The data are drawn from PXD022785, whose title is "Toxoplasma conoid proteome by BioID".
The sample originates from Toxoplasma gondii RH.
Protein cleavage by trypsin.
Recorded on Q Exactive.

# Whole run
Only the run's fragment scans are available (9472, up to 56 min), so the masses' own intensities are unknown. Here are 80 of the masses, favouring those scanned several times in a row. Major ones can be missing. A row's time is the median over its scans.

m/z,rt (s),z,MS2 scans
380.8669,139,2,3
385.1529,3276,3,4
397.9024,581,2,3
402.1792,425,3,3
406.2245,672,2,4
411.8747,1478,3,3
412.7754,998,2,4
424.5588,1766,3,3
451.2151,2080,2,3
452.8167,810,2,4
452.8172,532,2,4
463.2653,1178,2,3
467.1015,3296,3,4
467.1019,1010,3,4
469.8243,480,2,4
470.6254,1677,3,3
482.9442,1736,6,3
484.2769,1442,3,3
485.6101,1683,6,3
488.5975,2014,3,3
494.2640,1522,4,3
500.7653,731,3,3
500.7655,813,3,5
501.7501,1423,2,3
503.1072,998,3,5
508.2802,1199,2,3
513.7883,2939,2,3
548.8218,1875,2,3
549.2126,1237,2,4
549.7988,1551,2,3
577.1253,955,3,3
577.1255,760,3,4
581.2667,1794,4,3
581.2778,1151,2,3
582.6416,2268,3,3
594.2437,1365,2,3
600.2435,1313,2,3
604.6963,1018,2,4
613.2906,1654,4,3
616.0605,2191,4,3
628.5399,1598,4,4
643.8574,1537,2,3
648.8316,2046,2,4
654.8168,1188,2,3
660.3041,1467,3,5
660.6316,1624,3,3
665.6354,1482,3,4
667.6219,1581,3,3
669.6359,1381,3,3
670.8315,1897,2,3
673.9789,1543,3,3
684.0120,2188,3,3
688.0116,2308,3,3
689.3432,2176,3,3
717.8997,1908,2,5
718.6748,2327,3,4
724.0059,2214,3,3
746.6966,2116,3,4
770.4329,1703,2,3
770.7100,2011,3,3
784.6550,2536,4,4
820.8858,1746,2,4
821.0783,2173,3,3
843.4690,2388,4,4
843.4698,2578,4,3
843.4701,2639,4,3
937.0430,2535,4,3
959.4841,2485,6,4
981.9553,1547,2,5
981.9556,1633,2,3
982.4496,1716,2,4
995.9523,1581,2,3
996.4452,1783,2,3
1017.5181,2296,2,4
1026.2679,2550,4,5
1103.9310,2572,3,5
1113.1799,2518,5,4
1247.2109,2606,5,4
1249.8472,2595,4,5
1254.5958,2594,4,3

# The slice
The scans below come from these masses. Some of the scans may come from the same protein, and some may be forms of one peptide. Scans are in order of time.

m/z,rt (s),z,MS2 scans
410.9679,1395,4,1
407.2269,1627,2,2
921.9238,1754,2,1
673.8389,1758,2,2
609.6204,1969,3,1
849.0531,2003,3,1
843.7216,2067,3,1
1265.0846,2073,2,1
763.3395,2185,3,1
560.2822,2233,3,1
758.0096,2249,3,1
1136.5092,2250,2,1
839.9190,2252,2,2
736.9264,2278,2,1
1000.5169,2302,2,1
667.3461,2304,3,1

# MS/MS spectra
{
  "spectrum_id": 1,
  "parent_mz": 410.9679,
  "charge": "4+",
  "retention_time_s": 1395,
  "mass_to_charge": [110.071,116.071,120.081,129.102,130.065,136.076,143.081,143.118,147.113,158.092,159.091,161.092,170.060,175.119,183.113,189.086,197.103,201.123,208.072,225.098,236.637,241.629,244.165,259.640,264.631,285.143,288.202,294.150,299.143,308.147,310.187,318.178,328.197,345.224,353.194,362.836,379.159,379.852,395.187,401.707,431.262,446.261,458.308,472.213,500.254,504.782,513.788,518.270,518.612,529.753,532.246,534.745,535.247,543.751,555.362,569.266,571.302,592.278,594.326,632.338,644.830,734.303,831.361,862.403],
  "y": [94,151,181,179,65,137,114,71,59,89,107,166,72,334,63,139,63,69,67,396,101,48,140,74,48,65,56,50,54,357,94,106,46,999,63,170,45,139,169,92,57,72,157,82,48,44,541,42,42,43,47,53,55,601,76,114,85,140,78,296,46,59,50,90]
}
Matched peaks:
mz,ion
110.071,imm H
120.081,imm F
158.092,y1-NH3
175.119,y1
197.103,a2
225.098,b2
241.629,b4-H2O(2+)
288.202,y2
299.143,b5-H2O(2+)
308.147,b5(2+)
328.197,y3-NH3
345.224,y3
353.194,b3
362.836,b9(3+)
395.187,b10(3+)
458.308,y4
472.213,int GREE
504.782,y9-H2O(2+)
513.788,y9(2+)
518.612,y13(3+)
534.745,b9-H2O(2+)
535.247,b9-H2O(2+)+i
543.751,b9(2+)
555.362,y5
571.302,y10(2+)
592.278,b10(2+)
644.830,y11(2+)
Putative peptide: SHKFN(+0.98)GREEPLGLR (confidence 99%)
Source protein: Acetyl-CoA carboxylase ACC1 (TGRH88_000360, A0A7J6KFZ0)

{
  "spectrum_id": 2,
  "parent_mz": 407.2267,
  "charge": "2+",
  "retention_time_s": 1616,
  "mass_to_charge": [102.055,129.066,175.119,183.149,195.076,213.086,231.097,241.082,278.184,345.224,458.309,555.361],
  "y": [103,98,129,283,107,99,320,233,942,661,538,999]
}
Compared with scan 1, this peptide measures about 827.40 Da lighter. Shared peaks include scan 1's y1, y3, y4 and y5.
Matched peaks:
mz,ion
102.055,a1
175.119,y1
231.097,a2
241.082,b2-H2O
278.184,y5(2+)
345.224,y3
458.309,y4
555.361,y5
Putative peptide: EEPLGLR (confidence 99%)
Source protein: Acetyl-CoA carboxylase ACC1 (TGRH88_000360, A0A7J6KFZ0)

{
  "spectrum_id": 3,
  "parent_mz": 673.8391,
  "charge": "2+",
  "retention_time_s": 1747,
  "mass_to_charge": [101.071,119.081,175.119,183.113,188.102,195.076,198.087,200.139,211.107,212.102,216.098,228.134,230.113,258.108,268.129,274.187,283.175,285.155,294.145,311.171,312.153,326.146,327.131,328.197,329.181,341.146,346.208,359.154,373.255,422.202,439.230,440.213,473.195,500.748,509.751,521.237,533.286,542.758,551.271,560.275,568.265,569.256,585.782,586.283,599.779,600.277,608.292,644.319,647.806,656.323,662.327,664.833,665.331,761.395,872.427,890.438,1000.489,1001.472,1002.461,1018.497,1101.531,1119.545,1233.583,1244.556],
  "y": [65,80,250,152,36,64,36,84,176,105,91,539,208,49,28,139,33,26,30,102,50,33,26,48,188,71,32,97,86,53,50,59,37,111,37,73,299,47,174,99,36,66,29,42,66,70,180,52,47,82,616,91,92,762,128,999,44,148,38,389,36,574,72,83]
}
Matched peaks:
mz,ion
101.071,imm Q
175.119,y1
188.102,int NT-CO
198.087,int NT-H2O
200.139,a2
211.107,b2-NH3
212.102,int TQ-H2O
216.098,int NT
228.134,b2
230.113,int TQ
258.108,int QE
274.187,y2
311.171,b3-H2O
312.153,b3-NH3
329.181,b3
341.146,int TQE-H2O
359.154,int TQE
373.255,y3
439.230,b4-H2O
440.213,b4-NH3
473.195,int NTQE
500.748,y8-H2O(2+)
509.751,y8(2+)
533.286,y4
551.271,y9-H2O(2+)
560.275,y9(2+)
568.265,b5-H2O
569.256,b5-NH3
586.283,b5
608.292,y10-H2O(2+)
644.319,y5-H2O
662.327,y5
664.833,p-H2O(2+)
665.331,p-NH3(2+)
761.395,y6
872.427,y7-H2O
890.438,y7
1000.489,y8-H2O
1001.472,y8-NH3
1018.497,y8
1101.531,y9-H2O
1119.545,y9
1233.583,y10
Putative peptide: LNTQEVEC(+57.02)VVR (confidence 99%)
Source protein: Acetyl-CoA carboxylase ACC1 (TGRH88_000360, A0A7J6KFZ0)

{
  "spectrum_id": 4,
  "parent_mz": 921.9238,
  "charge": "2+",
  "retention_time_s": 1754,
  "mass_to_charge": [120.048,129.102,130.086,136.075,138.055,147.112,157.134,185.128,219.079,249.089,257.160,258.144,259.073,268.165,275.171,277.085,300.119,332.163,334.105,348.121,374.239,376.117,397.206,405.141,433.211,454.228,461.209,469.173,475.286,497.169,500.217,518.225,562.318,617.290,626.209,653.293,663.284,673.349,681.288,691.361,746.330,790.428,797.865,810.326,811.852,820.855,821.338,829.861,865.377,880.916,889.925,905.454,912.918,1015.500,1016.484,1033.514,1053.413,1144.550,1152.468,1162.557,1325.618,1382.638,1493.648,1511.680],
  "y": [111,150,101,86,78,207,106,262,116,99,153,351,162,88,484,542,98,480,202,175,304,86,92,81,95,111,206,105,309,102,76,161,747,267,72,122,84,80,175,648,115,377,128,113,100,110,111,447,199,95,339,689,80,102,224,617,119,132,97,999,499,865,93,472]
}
Matched peaks:
mz,ion
129.102,y1-H2O
130.086,y1-NH3
136.075,imm Y
147.112,y1
157.134,a2
185.128,b2
219.079,int AM(+15.99)
249.089,int M(+15.99)E-CO
257.160,y2-H2O
258.144,y2-NH3
259.073,int M(+15.99)E-H2O
268.165,b3-CH4SO
275.171,y2
277.085,int M(+15.99)E
332.163,b3
334.105,int M(+15.99)EG
348.121,int AM(+15.99)E
374.239,y3
397.206,b4-CH4SO
405.141,int AM(+15.99)EG
433.211,a4
454.228,b5-CH4SO
461.209,b4
475.286,y4
497.169,int M(+15.99)EGY
500.217,b5-H2O
518.225,b5
562.318,y5
617.290,b6-CH4SO
653.293,a6
663.284,b6-H2O
673.349,y6-H2O
681.288,b6
691.361,y6
746.330,b7-CH4SO
790.428,y7
797.865,y14-CH4SO(2+)
810.326,b7
820.855,y14-H2O(2+)
829.861,y14(2+)
865.377,y15(2+)
889.925,p-CH4SO(2+)
905.454,y8
912.918,p-H2O(2+)
1015.500,y9-H2O
1016.484,y9-NH3
1033.514,y9
1053.413,b9
1144.550,y10-H2O
1162.557,y10
1325.618,y11
1382.638,y12
1511.680,y13
Putative peptide: LAM(+15.99)EGYEQDVESTVQK (confidence 99%)
Source protein: Acetyl-CoA carboxylase ACC1 (TGRH88_000360, A0A7J6KFZ0)

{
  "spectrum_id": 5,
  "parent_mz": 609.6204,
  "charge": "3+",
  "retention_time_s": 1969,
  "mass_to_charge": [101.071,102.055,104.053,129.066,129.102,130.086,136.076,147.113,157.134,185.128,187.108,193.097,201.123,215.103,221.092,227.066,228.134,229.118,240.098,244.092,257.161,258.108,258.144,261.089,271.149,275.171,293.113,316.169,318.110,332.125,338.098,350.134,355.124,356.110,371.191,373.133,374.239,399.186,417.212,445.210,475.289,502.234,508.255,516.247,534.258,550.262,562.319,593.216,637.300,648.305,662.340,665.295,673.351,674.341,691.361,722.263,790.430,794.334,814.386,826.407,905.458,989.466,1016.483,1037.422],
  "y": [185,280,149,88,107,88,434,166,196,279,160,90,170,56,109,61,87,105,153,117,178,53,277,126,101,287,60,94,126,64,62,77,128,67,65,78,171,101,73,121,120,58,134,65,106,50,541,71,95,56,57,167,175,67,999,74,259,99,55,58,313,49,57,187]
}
Against scan 4, this peptide measures about 15.99 Da lighter. Shared peaks include scan 4's y1, y2, y3, y4, y5, y6, y7 and y8. Moved by the same mass: scan 4's b3 to 316.169, b4 to 445.210, b5 to 502.234, b6 to 665.295, b7 to 794.334.
Matched peaks:
mz,ion
101.071,imm Q
102.055,imm E
104.053,imm M
129.102,y1-H2O
130.086,y1-NH3
136.076,imm Y
147.113,y1
157.134,a2
185.128,b2
187.108,int DV-CO
193.097,int GY-CO
201.123,int TV
215.103,int DV
221.092,int GY
228.134,int VQ
229.118,int VE
240.098,int EQ-H2O
244.092,int QD
257.161,y2-H2O
258.108,int EQ
258.144,y2-NH3
261.089,int ME
275.171,y2
293.113,int YE
316.169,b3
318.110,int MEG
332.125,int AME
350.134,int EGY
355.124,int EQD-H2O
373.133,int EQD
374.239,y3
445.210,b4
475.289,y4
502.234,b5
508.255,y9-H2O(2+)
562.319,y5
637.300,a6
665.295,b6
673.351,y6-H2O
674.341,y6-NH3
691.361,y6
790.430,y7
794.334,b7
905.458,y8
1016.483,y9-NH3
1037.422,b9
Putative peptide: LAMEGYEQDVESTVQK (confidence 99%)
Source protein: Acetyl-CoA carboxylase ACC1 (TGRH88_000360, A0A7J6KFZ0)

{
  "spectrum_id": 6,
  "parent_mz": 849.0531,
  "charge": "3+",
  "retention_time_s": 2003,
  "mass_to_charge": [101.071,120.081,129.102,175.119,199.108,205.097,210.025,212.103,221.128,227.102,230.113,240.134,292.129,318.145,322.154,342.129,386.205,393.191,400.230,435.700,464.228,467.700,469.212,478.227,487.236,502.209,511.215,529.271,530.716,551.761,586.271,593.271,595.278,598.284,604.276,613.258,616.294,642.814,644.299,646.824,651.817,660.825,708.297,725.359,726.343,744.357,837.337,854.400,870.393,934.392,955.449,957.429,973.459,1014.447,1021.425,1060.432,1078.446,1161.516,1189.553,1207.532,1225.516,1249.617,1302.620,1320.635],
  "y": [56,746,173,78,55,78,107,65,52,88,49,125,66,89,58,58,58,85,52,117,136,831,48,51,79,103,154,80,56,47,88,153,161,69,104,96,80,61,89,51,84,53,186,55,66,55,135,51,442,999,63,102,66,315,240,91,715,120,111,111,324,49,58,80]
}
Matched peaks:
mz,ion
101.071,imm Q
120.081,imm F
175.119,y1
199.108,int PE-CO
205.097,int FG
212.103,int QT-H2O
227.102,int PE
230.113,int QT
240.134,b2-H2O
292.129,int FGS
322.154,y2
342.129,int PED
386.205,b3
393.191,y3
400.230,y4-CH4SO
435.700,y8-CH4SO(2+)
464.228,y4
467.700,y8(2+)
478.227,b10-H2O(2+)
487.236,b10(2+)
502.209,y9-H2O(2+)
511.215,y9(2+)
529.271,y5-CH4SO
530.716,y10-H2O(2+)
551.761,b11-H2O(2+)
593.271,y5
595.278,b12-H2O(2+)
598.284,b5-H2O
604.276,b12(2+)
613.258,y11(2+)
616.294,b5
644.299,y6-CH4SO
651.817,b13-H2O(2+)
660.825,b13(2+)
708.297,y6
725.359,b14-H2O(2+)
726.343,b7-H2O
744.357,b7
837.337,y7
854.400,b9-H2O
870.393,y8-CH4SO
934.392,y8
955.449,b10-H2O
957.429,y9-CH4SO
973.459,b10
1014.447,y10-CH4SO
1021.425,y9
1060.432,y10-H2O
1078.446,y10
1161.516,y11-CH4SO
1189.553,b12-H2O
1225.516,y11
1302.620,b13-H2O
1320.635,b13
Putative peptide: EKQTEGAGATFSLFGSPEDEAAM(+15.99)R (confidence 99%)
Source protein: Acetyl-CoA carboxylase ACC1 (TGRH88_000360, A0A7J6KFZ0)

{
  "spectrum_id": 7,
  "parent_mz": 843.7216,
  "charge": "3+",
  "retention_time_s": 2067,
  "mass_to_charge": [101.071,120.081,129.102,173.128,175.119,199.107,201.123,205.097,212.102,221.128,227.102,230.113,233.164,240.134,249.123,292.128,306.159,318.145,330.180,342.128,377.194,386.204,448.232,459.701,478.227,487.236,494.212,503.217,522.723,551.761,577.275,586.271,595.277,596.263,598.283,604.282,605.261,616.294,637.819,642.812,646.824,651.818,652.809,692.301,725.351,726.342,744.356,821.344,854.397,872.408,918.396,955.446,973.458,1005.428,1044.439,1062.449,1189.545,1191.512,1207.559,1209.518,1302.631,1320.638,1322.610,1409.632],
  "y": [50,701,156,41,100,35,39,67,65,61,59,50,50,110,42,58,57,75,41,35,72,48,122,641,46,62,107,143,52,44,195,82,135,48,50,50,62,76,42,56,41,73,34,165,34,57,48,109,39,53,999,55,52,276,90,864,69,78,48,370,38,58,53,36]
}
Compared with scan 6, the neutral mass is about 15.99 Da lighter. Recurring here: scan 6's b3, b5, b7, b10, b10(2+), b12(2+), b13 and y1. Moved by the same mass: that scan's y2 to 306.159, y3 to 377.194, y4 to 448.232, y5 to 577.275, y6 to 692.301.
Matched peaks:
mz,ion
101.071,imm Q
120.081,imm F
173.128,int SL-CO
175.119,y1
199.107,int PE-CO
201.123,int SL
205.097,int FG
212.102,int QT-H2O
221.128,int TF-CO
227.102,int PE
230.113,int QT
240.134,b2-H2O
249.123,int TF
292.128,int FGS
306.159,y2
342.128,int PED
377.194,y3
386.204,b3
448.232,y4
459.701,y8(2+)
478.227,b10-H2O(2+)
487.236,b10(2+)
494.212,y9-H2O(2+)
503.217,y9(2+)
522.723,y10-H2O(2+)
551.761,b11-H2O(2+)
577.275,y5
595.277,b12-H2O(2+)
596.263,y11-H2O(2+)
598.283,b5-H2O
604.282,b12(2+)
605.261,y11(2+)
616.294,b5
651.818,b13-H2O(2+)
692.301,y6
725.351,b14-H2O(2+)
726.342,b7-H2O
744.356,b7
821.344,y7
854.397,b9-H2O
872.408,b9
918.396,y8
955.446,b10-H2O
973.458,b10
1005.428,y9
1044.439,y10-H2O
1062.449,y10
1189.545,b12-H2O
1191.512,y11-H2O
1207.559,b12
1209.518,y11
1302.631,b13-H2O
1320.638,b13
1322.610,y12
1409.632,y13
Putative peptide: EKQTEGAGATFSLFGSPEDEAAMR (confidence 99%)
Source protein: Acetyl-CoA carboxylase ACC1 (TGRH88_000360, A0A7J6KFZ0)

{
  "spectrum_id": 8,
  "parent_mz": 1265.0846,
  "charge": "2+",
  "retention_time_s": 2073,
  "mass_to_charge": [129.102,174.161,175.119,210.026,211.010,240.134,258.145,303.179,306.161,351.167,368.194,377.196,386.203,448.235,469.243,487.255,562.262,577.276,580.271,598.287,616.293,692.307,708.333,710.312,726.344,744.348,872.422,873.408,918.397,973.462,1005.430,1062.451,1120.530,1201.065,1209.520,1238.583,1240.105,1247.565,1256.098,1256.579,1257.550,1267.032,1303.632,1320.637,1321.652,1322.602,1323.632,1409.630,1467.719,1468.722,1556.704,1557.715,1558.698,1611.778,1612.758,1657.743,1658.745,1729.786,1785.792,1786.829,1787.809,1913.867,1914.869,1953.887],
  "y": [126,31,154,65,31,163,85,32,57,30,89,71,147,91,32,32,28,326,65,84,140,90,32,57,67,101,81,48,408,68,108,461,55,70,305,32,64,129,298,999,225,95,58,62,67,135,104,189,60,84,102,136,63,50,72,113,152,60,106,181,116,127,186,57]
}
Same neutral mass as scan 7, at another charge and at about the same time. Shared peaks include scan 7's y5, y6, y8, y9, y10, y11, y12 and y13.
Matched peaks:
mz,ion
175.119,y1
240.134,b2-H2O
258.145,b2
306.161,y2
368.194,b3-H2O
377.196,y3
386.203,b3
448.235,y4
469.243,b4-H2O
487.255,b4
577.276,y5
598.287,b5-H2O
616.293,b5
692.307,y6
726.344,b7-H2O
744.348,b7
872.422,b9
918.397,y8
973.462,b10
1005.430,y9
1062.451,y10
1120.530,b11
1209.520,y11
1256.098,p-H2O(2+)
1256.579,p-NH3(2+)
1303.632,b13-NH3
1320.637,b13
1322.602,y12
1409.630,y13
1467.719,b14
1468.722,b14+i
1556.704,y14
1557.715,y14+i
1611.778,b16
1657.743,y15
1658.745,y15+i
1785.792,y17
1913.867,y19
1914.869,y19+i
Putative peptide: EKQTEGAGATFSLFGSPEDEAAMR (confidence 99%)
Source protein: Acetyl-CoA carboxylase ACC1 (TGRH88_000360, A0A7J6KFZ0)

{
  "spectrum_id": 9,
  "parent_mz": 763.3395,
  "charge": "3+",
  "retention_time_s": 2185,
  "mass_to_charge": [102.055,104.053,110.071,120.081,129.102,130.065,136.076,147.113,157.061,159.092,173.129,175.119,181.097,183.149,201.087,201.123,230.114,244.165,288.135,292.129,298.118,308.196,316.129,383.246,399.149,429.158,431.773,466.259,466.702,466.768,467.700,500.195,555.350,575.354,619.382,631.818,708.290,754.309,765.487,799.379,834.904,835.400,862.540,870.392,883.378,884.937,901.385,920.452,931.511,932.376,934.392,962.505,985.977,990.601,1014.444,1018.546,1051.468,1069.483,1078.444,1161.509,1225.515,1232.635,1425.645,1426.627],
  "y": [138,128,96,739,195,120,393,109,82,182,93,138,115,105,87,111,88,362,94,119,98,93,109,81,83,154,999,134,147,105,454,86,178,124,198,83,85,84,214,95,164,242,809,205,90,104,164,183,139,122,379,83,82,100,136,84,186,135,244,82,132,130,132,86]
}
Compared with scan 6, this peptide measures about 257.14 Da lighter. Recurring here: that scan's y1, y8, y8(2+), y10 and y11.
Matched peaks:
mz,ion
102.055,imm E
104.053,imm M
120.081,imm F
175.119,y1
230.114,b2
288.135,y5-H2O(2+)
292.129,int FGS
399.149,b4-NH3
429.158,int SPED
467.700,y8(2+)
870.392,y8-CH4SO
934.392,y8
1014.444,y10-CH4SO
1078.444,y10
1161.509,y11-CH4SO
1225.515,y11
Putative peptide: QTEGAGATFSLFGSPEDEAAM(+15.99)R (confidence 90%)
Source protein: Acetyl-CoA carboxylase ACC1 (TGRH88_000360, A0A7J6KFZ0)

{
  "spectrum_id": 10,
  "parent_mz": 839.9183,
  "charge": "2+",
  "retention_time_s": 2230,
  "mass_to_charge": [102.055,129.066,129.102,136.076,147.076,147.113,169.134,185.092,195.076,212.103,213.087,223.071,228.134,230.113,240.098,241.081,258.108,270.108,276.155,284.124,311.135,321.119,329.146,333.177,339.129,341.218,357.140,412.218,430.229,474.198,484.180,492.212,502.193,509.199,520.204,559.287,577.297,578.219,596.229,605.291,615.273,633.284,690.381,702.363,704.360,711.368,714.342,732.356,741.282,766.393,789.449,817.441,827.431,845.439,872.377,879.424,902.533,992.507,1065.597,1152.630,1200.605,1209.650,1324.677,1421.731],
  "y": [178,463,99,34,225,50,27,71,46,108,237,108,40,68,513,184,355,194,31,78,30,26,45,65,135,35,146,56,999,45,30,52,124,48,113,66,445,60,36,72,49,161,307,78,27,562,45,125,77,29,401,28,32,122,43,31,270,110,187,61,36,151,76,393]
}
Matched peaks:
mz,ion
102.055,a1
129.102,y1-H2O
136.076,imm Y
147.113,y1
185.092,int PD-CO
213.087,int PD
230.113,a2
240.098,b2-H2O
241.081,b2-NH3
258.108,b2
270.108,int PDG
276.155,y2
284.124,int PGE
333.177,y3
357.140,int PDGS
412.218,y4-H2O
430.229,y4
509.199,b5-H2O
520.204,int PDGSY
559.287,y5-H2O
577.297,y5
596.229,b6-H2O
633.284,int PDGSYI
690.381,y6
702.363,y13-H2O(2+)
711.368,y13(2+)
766.393,y14-H2O(2+)
789.449,y7
872.377,b8-H2O
902.533,y8
1065.597,y9
1152.630,y10
1209.650,y11
1324.677,y12
1421.731,y13
Putative peptide: EQPDGSYIVLFPGEK (confidence 99%)
Source protein: Acetyl-CoA carboxylase ACC1 (TGRH88_000360, A0A7J6KFZ0)

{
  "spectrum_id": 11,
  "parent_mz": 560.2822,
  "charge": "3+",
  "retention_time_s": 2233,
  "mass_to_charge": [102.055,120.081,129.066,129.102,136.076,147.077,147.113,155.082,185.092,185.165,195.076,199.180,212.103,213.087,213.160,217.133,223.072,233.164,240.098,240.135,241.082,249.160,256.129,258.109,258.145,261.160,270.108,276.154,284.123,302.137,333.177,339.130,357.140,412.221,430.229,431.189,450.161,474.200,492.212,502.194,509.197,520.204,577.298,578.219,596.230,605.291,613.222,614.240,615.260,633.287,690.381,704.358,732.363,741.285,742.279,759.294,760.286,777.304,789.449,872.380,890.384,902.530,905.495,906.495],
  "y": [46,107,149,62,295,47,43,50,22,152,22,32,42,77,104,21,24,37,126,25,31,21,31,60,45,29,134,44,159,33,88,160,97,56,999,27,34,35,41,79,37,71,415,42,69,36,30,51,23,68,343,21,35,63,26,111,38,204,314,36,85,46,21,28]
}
The same neutral mass as scan 10, in a different charge state and at about the same time. Shared peaks include that scan's y1, y2, y3, y4, y5, y6, y7 and y8.
Matched peaks:
mz,ion
102.055,a1
120.081,imm F
129.102,y1-H2O
136.076,imm Y
147.113,y1
155.082,int PG
185.092,int PD-CO
185.165,int IV-CO
213.087,int PD
213.160,int IV
233.164,int LF-CO
240.098,b2-H2O
241.082,b2-NH3
258.109,b2
258.145,y2-H2O
261.160,int LF
270.108,int PDG
276.154,y2
284.123,int PGE
333.177,y3
357.140,int PDGS
412.221,y4-H2O
430.229,y4
431.189,int FPGE
509.197,b5-H2O
520.204,int PDGSY
577.298,y5
596.230,b6-H2O
614.240,b6
633.287,int PDGSYI
690.381,y6
759.294,b7-H2O
777.304,b7
789.449,y7
872.380,b8-H2O
890.384,b8
902.530,y8
Putative peptide: EQPDGSYIVLFPGEK (confidence 99%)
Source protein: Acetyl-CoA carboxylase ACC1 (TGRH88_000360, A0A7J6KFZ0)

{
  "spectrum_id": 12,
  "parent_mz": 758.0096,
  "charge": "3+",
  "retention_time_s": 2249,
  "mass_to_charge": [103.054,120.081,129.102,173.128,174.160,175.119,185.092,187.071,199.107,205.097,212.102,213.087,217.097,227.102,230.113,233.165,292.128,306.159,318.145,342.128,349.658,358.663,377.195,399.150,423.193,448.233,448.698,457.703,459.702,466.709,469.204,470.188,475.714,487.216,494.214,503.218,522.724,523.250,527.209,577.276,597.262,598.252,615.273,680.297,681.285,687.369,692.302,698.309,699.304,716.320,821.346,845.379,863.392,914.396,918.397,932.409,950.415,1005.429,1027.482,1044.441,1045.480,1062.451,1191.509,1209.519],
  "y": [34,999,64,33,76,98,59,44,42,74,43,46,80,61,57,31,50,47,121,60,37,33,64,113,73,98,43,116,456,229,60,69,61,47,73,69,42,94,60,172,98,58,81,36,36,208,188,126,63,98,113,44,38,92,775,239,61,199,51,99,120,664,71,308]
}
Against scan 9, this peptide measures about 15.99 Da lighter. Recurring here: scan 9's b2 and y1. Moved by the same mass, divided by the ion's charge: scan 9's y8 to 918.397, y8(2+) to 459.702, y10 to 1062.451, y11 to 1209.519.
Matched peaks:
mz,ion
120.081,imm F
175.119,y1
185.092,int SP
187.071,int EG
199.107,int PE-CO
205.097,int FG
212.102,b2-H2O
213.087,b2-NH3
227.102,int PE
230.113,b2
292.128,int FGS
306.159,y2
342.128,b3-NH3
377.195,y3
399.150,b4-NH3
448.233,y4
459.702,y8(2+)
469.204,b5-H2O
470.188,b5-NH3
487.216,b5
494.214,y9-H2O(2+)
503.218,y9(2+)
522.724,y10-H2O(2+)
527.209,b6-NH3
577.276,y5
597.262,b7-H2O
598.252,b7-NH3
615.273,b7
692.302,y6
698.309,b8-H2O
716.320,b8
821.346,y7
845.379,b9-H2O
863.392,b9
918.397,y8
932.409,b10-H2O
950.415,b10
1005.429,y9
1044.441,y10-H2O
1062.451,y10
1191.509,y11-H2O
1209.519,y11
Putative peptide: QTEGAGATFSLFGSPEDEAAMR (confidence 99%)
Source protein: Acetyl-CoA carboxylase ACC1 (TGRH88_000360, A0A7J6KFZ0)

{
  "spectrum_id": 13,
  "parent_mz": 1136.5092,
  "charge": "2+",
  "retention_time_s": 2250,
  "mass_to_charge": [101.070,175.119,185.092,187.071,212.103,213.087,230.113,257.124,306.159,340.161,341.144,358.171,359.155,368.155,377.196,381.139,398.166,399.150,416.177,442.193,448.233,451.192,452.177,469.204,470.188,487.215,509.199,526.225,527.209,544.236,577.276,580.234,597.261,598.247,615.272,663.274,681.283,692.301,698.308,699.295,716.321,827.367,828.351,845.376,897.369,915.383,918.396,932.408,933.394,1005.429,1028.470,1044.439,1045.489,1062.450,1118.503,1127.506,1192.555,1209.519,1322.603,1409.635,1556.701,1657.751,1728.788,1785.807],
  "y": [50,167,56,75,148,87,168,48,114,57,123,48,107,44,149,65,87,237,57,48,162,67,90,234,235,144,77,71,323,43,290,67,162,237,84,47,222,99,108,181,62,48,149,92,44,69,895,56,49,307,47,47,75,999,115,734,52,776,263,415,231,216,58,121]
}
Same neutral mass as scan 12, in a different charge state and at about the same time. Recurring here: scan 12's y3, y4, y5, y6, y8, y9, y10 and y11.
Matched peaks:
mz,ion
101.070,a1
175.119,y1
185.092,int SP
187.071,int EG
212.103,b2-H2O
213.087,b2-NH3
230.113,b2
257.124,int GAGA
306.159,y2
341.144,b3-H2O
359.155,b3
377.196,y3
398.166,b4-H2O
399.150,b4-NH3
416.177,b4
448.233,y4
469.204,b5-H2O
470.188,b5-NH3
487.215,b5
526.225,b6-H2O
527.209,b6-NH3
544.236,b6
577.276,y5
597.261,b7-H2O
598.247,b7-NH3
615.272,b7
692.301,y6
698.308,b8-H2O
699.295,b8-NH3
716.321,b8
845.376,b9-H2O
918.396,y8
932.408,b10-H2O
933.394,b10-NH3
1005.429,y9
1044.439,y10-H2O
1045.489,b11-H2O
1062.450,y10
1127.506,p-H2O(2+)
1192.555,b12-H2O
1209.519,y11
1322.603,y12
1409.635,y13
1556.701,y14
1657.751,y15
1728.788,y16
1785.807,y17
Putative peptide: QTEGAGATFSLFGSPEDEAAMR (confidence 99%)
Source protein: Acetyl-CoA carboxylase ACC1 (TGRH88_000360, A0A7J6KFZ0)

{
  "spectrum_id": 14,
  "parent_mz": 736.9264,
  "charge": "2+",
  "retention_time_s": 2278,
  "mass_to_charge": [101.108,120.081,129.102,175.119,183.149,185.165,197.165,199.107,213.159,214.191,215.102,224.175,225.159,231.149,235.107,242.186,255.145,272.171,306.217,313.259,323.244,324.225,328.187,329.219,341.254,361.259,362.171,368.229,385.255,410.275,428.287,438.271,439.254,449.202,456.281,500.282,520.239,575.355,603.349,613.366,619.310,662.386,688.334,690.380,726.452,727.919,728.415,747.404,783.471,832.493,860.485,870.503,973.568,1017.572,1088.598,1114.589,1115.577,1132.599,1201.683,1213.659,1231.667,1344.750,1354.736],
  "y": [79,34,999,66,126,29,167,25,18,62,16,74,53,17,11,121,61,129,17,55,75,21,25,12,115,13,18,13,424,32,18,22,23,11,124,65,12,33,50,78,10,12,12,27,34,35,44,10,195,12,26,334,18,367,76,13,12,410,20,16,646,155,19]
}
Matched peaks:
mz,ion
101.108,a1
120.081,imm F
175.119,y1
185.165,int IV-CO
213.159,int IV
214.191,a2
215.102,int VD
224.175,b2-H2O
225.159,b2-NH3
235.107,int FS
242.186,b2
255.145,y2-NH3
272.171,y2
313.259,a3
323.244,b3-H2O
324.225,b3-NH3
328.187,int IVD
341.254,b3
362.171,int VDF
368.229,y3-NH3
385.255,y3
428.287,a4
438.271,b4-H2O
439.254,b4-NH3
449.202,int VDFS
456.281,b4
500.282,y4
575.355,a5
603.349,b5
613.366,y5
662.386,a6
690.380,b6
726.452,y6
727.919,p-H2O(2+)
728.415,p-NH3(2+)
747.404,b7
783.471,y7
832.493,a8
860.485,b8
870.503,y8
973.568,b9
1017.572,y9
1088.598,b10
1114.589,y10-H2O
1115.577,y10-NH3
1132.599,y10
1201.683,b11
1213.659,y11-H2O
1231.667,y11
1344.750,y12
Putative peptide: KIVDFSGLLDLPR (confidence 99%)
Source protein: Acetyl-CoA carboxylase ACC1 (TGRH88_000360, A0A7J6KFZ0)

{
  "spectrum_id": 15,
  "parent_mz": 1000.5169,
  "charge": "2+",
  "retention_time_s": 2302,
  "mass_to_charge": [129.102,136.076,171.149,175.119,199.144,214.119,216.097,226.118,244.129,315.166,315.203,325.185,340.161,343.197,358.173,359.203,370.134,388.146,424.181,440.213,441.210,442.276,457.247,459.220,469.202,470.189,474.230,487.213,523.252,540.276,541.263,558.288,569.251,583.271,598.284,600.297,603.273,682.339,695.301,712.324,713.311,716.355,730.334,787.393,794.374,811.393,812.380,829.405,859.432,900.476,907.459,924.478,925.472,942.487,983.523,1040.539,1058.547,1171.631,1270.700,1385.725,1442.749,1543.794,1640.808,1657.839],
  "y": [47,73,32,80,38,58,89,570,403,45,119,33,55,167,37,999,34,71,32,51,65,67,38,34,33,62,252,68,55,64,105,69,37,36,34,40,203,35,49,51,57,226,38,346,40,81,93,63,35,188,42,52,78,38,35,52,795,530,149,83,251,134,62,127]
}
Matched peaks:
mz,ion
171.149,int VV-CO
175.119,y1
199.144,int VV
214.119,int VN
216.097,int NT
226.118,b3-H2O
244.129,b3
315.166,int VNT
315.203,a4
325.185,b4-H2O
343.197,b4
359.203,y3
388.146,int NTGD
440.213,b5-NH3
474.230,y4
540.276,b6-H2O
541.263,b6-NH3
558.288,b6
598.284,b7-NH3
603.273,y5
712.324,b8-H2O
713.311,b8-NH3
716.355,y6
730.334,b8
787.393,y7
811.393,b9-H2O
812.380,b9-NH3
829.405,b9
900.476,y8
924.478,b10-H2O
942.487,b10
983.523,y9-H2O
1040.539,y10-H2O
1058.547,y10
1171.631,y11
1270.700,y12
1385.725,y13
1442.749,y14
1543.794,y15
1640.808,y16-NH3
1657.839,y16
Putative peptide: GSVVNTGDVLGTLALEDPSR (confidence 99%)
Source protein: Acetyl-CoA carboxylase ACC1 (TGRH88_000360, A0A7J6KFZ0)

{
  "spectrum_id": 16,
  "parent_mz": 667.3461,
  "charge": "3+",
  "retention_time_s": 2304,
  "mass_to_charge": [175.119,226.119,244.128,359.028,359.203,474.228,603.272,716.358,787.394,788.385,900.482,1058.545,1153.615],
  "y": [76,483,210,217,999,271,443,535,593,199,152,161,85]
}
The same neutral mass as scan 15, at another charge and at about the same time. Recurring here: that scan's y1, y3, y4, y5, y6, y7, y8 and y10.
Matched peaks:
mz,ion
175.119,y1
226.119,b3-H2O
244.128,b3
359.203,y3
474.228,y4
603.272,y5
716.358,y6
787.394,y7
900.482,y8
1058.545,y10
1153.615,y11-H2O
Putative peptide: GSVVNTGDVLGTLALEDPSR (confidence 90%)
Source protein: Acetyl-CoA carboxylase ACC1 (TGRH88_000360, A0A7J6KFZ0)

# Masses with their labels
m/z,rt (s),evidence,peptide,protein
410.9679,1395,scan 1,SHKFN(+0.98)GREEPLGLR,Acetyl-CoA carboxylase ACC1 (A0A7J6KFZ0)
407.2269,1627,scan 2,EEPLGLR,Acetyl-CoA carboxylase ACC1 (A0A7J6KFZ0)
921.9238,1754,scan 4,LAM(+15.99)EGYEQDVESTVQK,Acetyl-CoA carboxylase ACC1 (A0A7J6KFZ0)
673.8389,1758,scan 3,LNTQEVEC(+57.02)VVR,Acetyl-CoA carboxylase ACC1 (A0A7J6KFZ0)
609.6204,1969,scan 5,LAMEGYEQDVESTVQK,Acetyl-CoA carboxylase ACC1 (A0A7J6KFZ0)
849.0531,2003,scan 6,EKQTEGAGATFSLFGSPEDEAAM(+15.99)R,Acetyl-CoA carboxylase ACC1 (A0A7J6KFZ0)
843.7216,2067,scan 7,EKQTEGAGATFSLFGSPEDEAAMR,Acetyl-CoA carboxylase ACC1 (A0A7J6KFZ0)
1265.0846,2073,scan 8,EKQTEGAGATFSLFGSPEDEAAMR,Acetyl-CoA carboxylase ACC1 (A0A7J6KFZ0)
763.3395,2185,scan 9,QTEGAGATFSLFGSPEDEAAM(+15.99)R,Acetyl-CoA carboxylase ACC1 (A0A7J6KFZ0)
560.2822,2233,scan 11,EQPDGSYIVLFPGEK,Acetyl-CoA carboxylase ACC1 (A0A7J6KFZ0)
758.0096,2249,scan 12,QTEGAGATFSLFGSPEDEAAMR,Acetyl-CoA carboxylase ACC1 (A0A7J6KFZ0)
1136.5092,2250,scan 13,QTEGAGATFSLFGSPEDEAAMR,Acetyl-CoA carboxylase ACC1 (A0A7J6KFZ0)
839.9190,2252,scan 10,EQPDGSYIVLFPGEK,Acetyl-CoA carboxylase ACC1 (A0A7J6KFZ0)
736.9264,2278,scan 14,KIVDFSGLLDLPR,Acetyl-CoA carboxylase ACC1 (A0A7J6KFZ0)
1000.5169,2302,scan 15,GSVVNTGDVLGTLALEDPSR,Acetyl-CoA carboxylase ACC1 (A0A7J6KFZ0)
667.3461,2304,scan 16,GSVVNTGDVLGTLALEDPSR,Acetyl-CoA carboxylase ACC1 (A0A7J6KFZ0)

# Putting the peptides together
- Scans 1, 2, 3, 4, 5, 6, 7, 8, 9, 10, 11, 12, 13, 14, 15 and 16: 9 peptides of Acetyl-CoA carboxylase ACC1 (TGRH88_000360, A0A7J6KFZ0). These scans cover residues 903-942, 1013-1032, 1035-1047, 1058-1081 and 1084-1099 of its 2600 residues.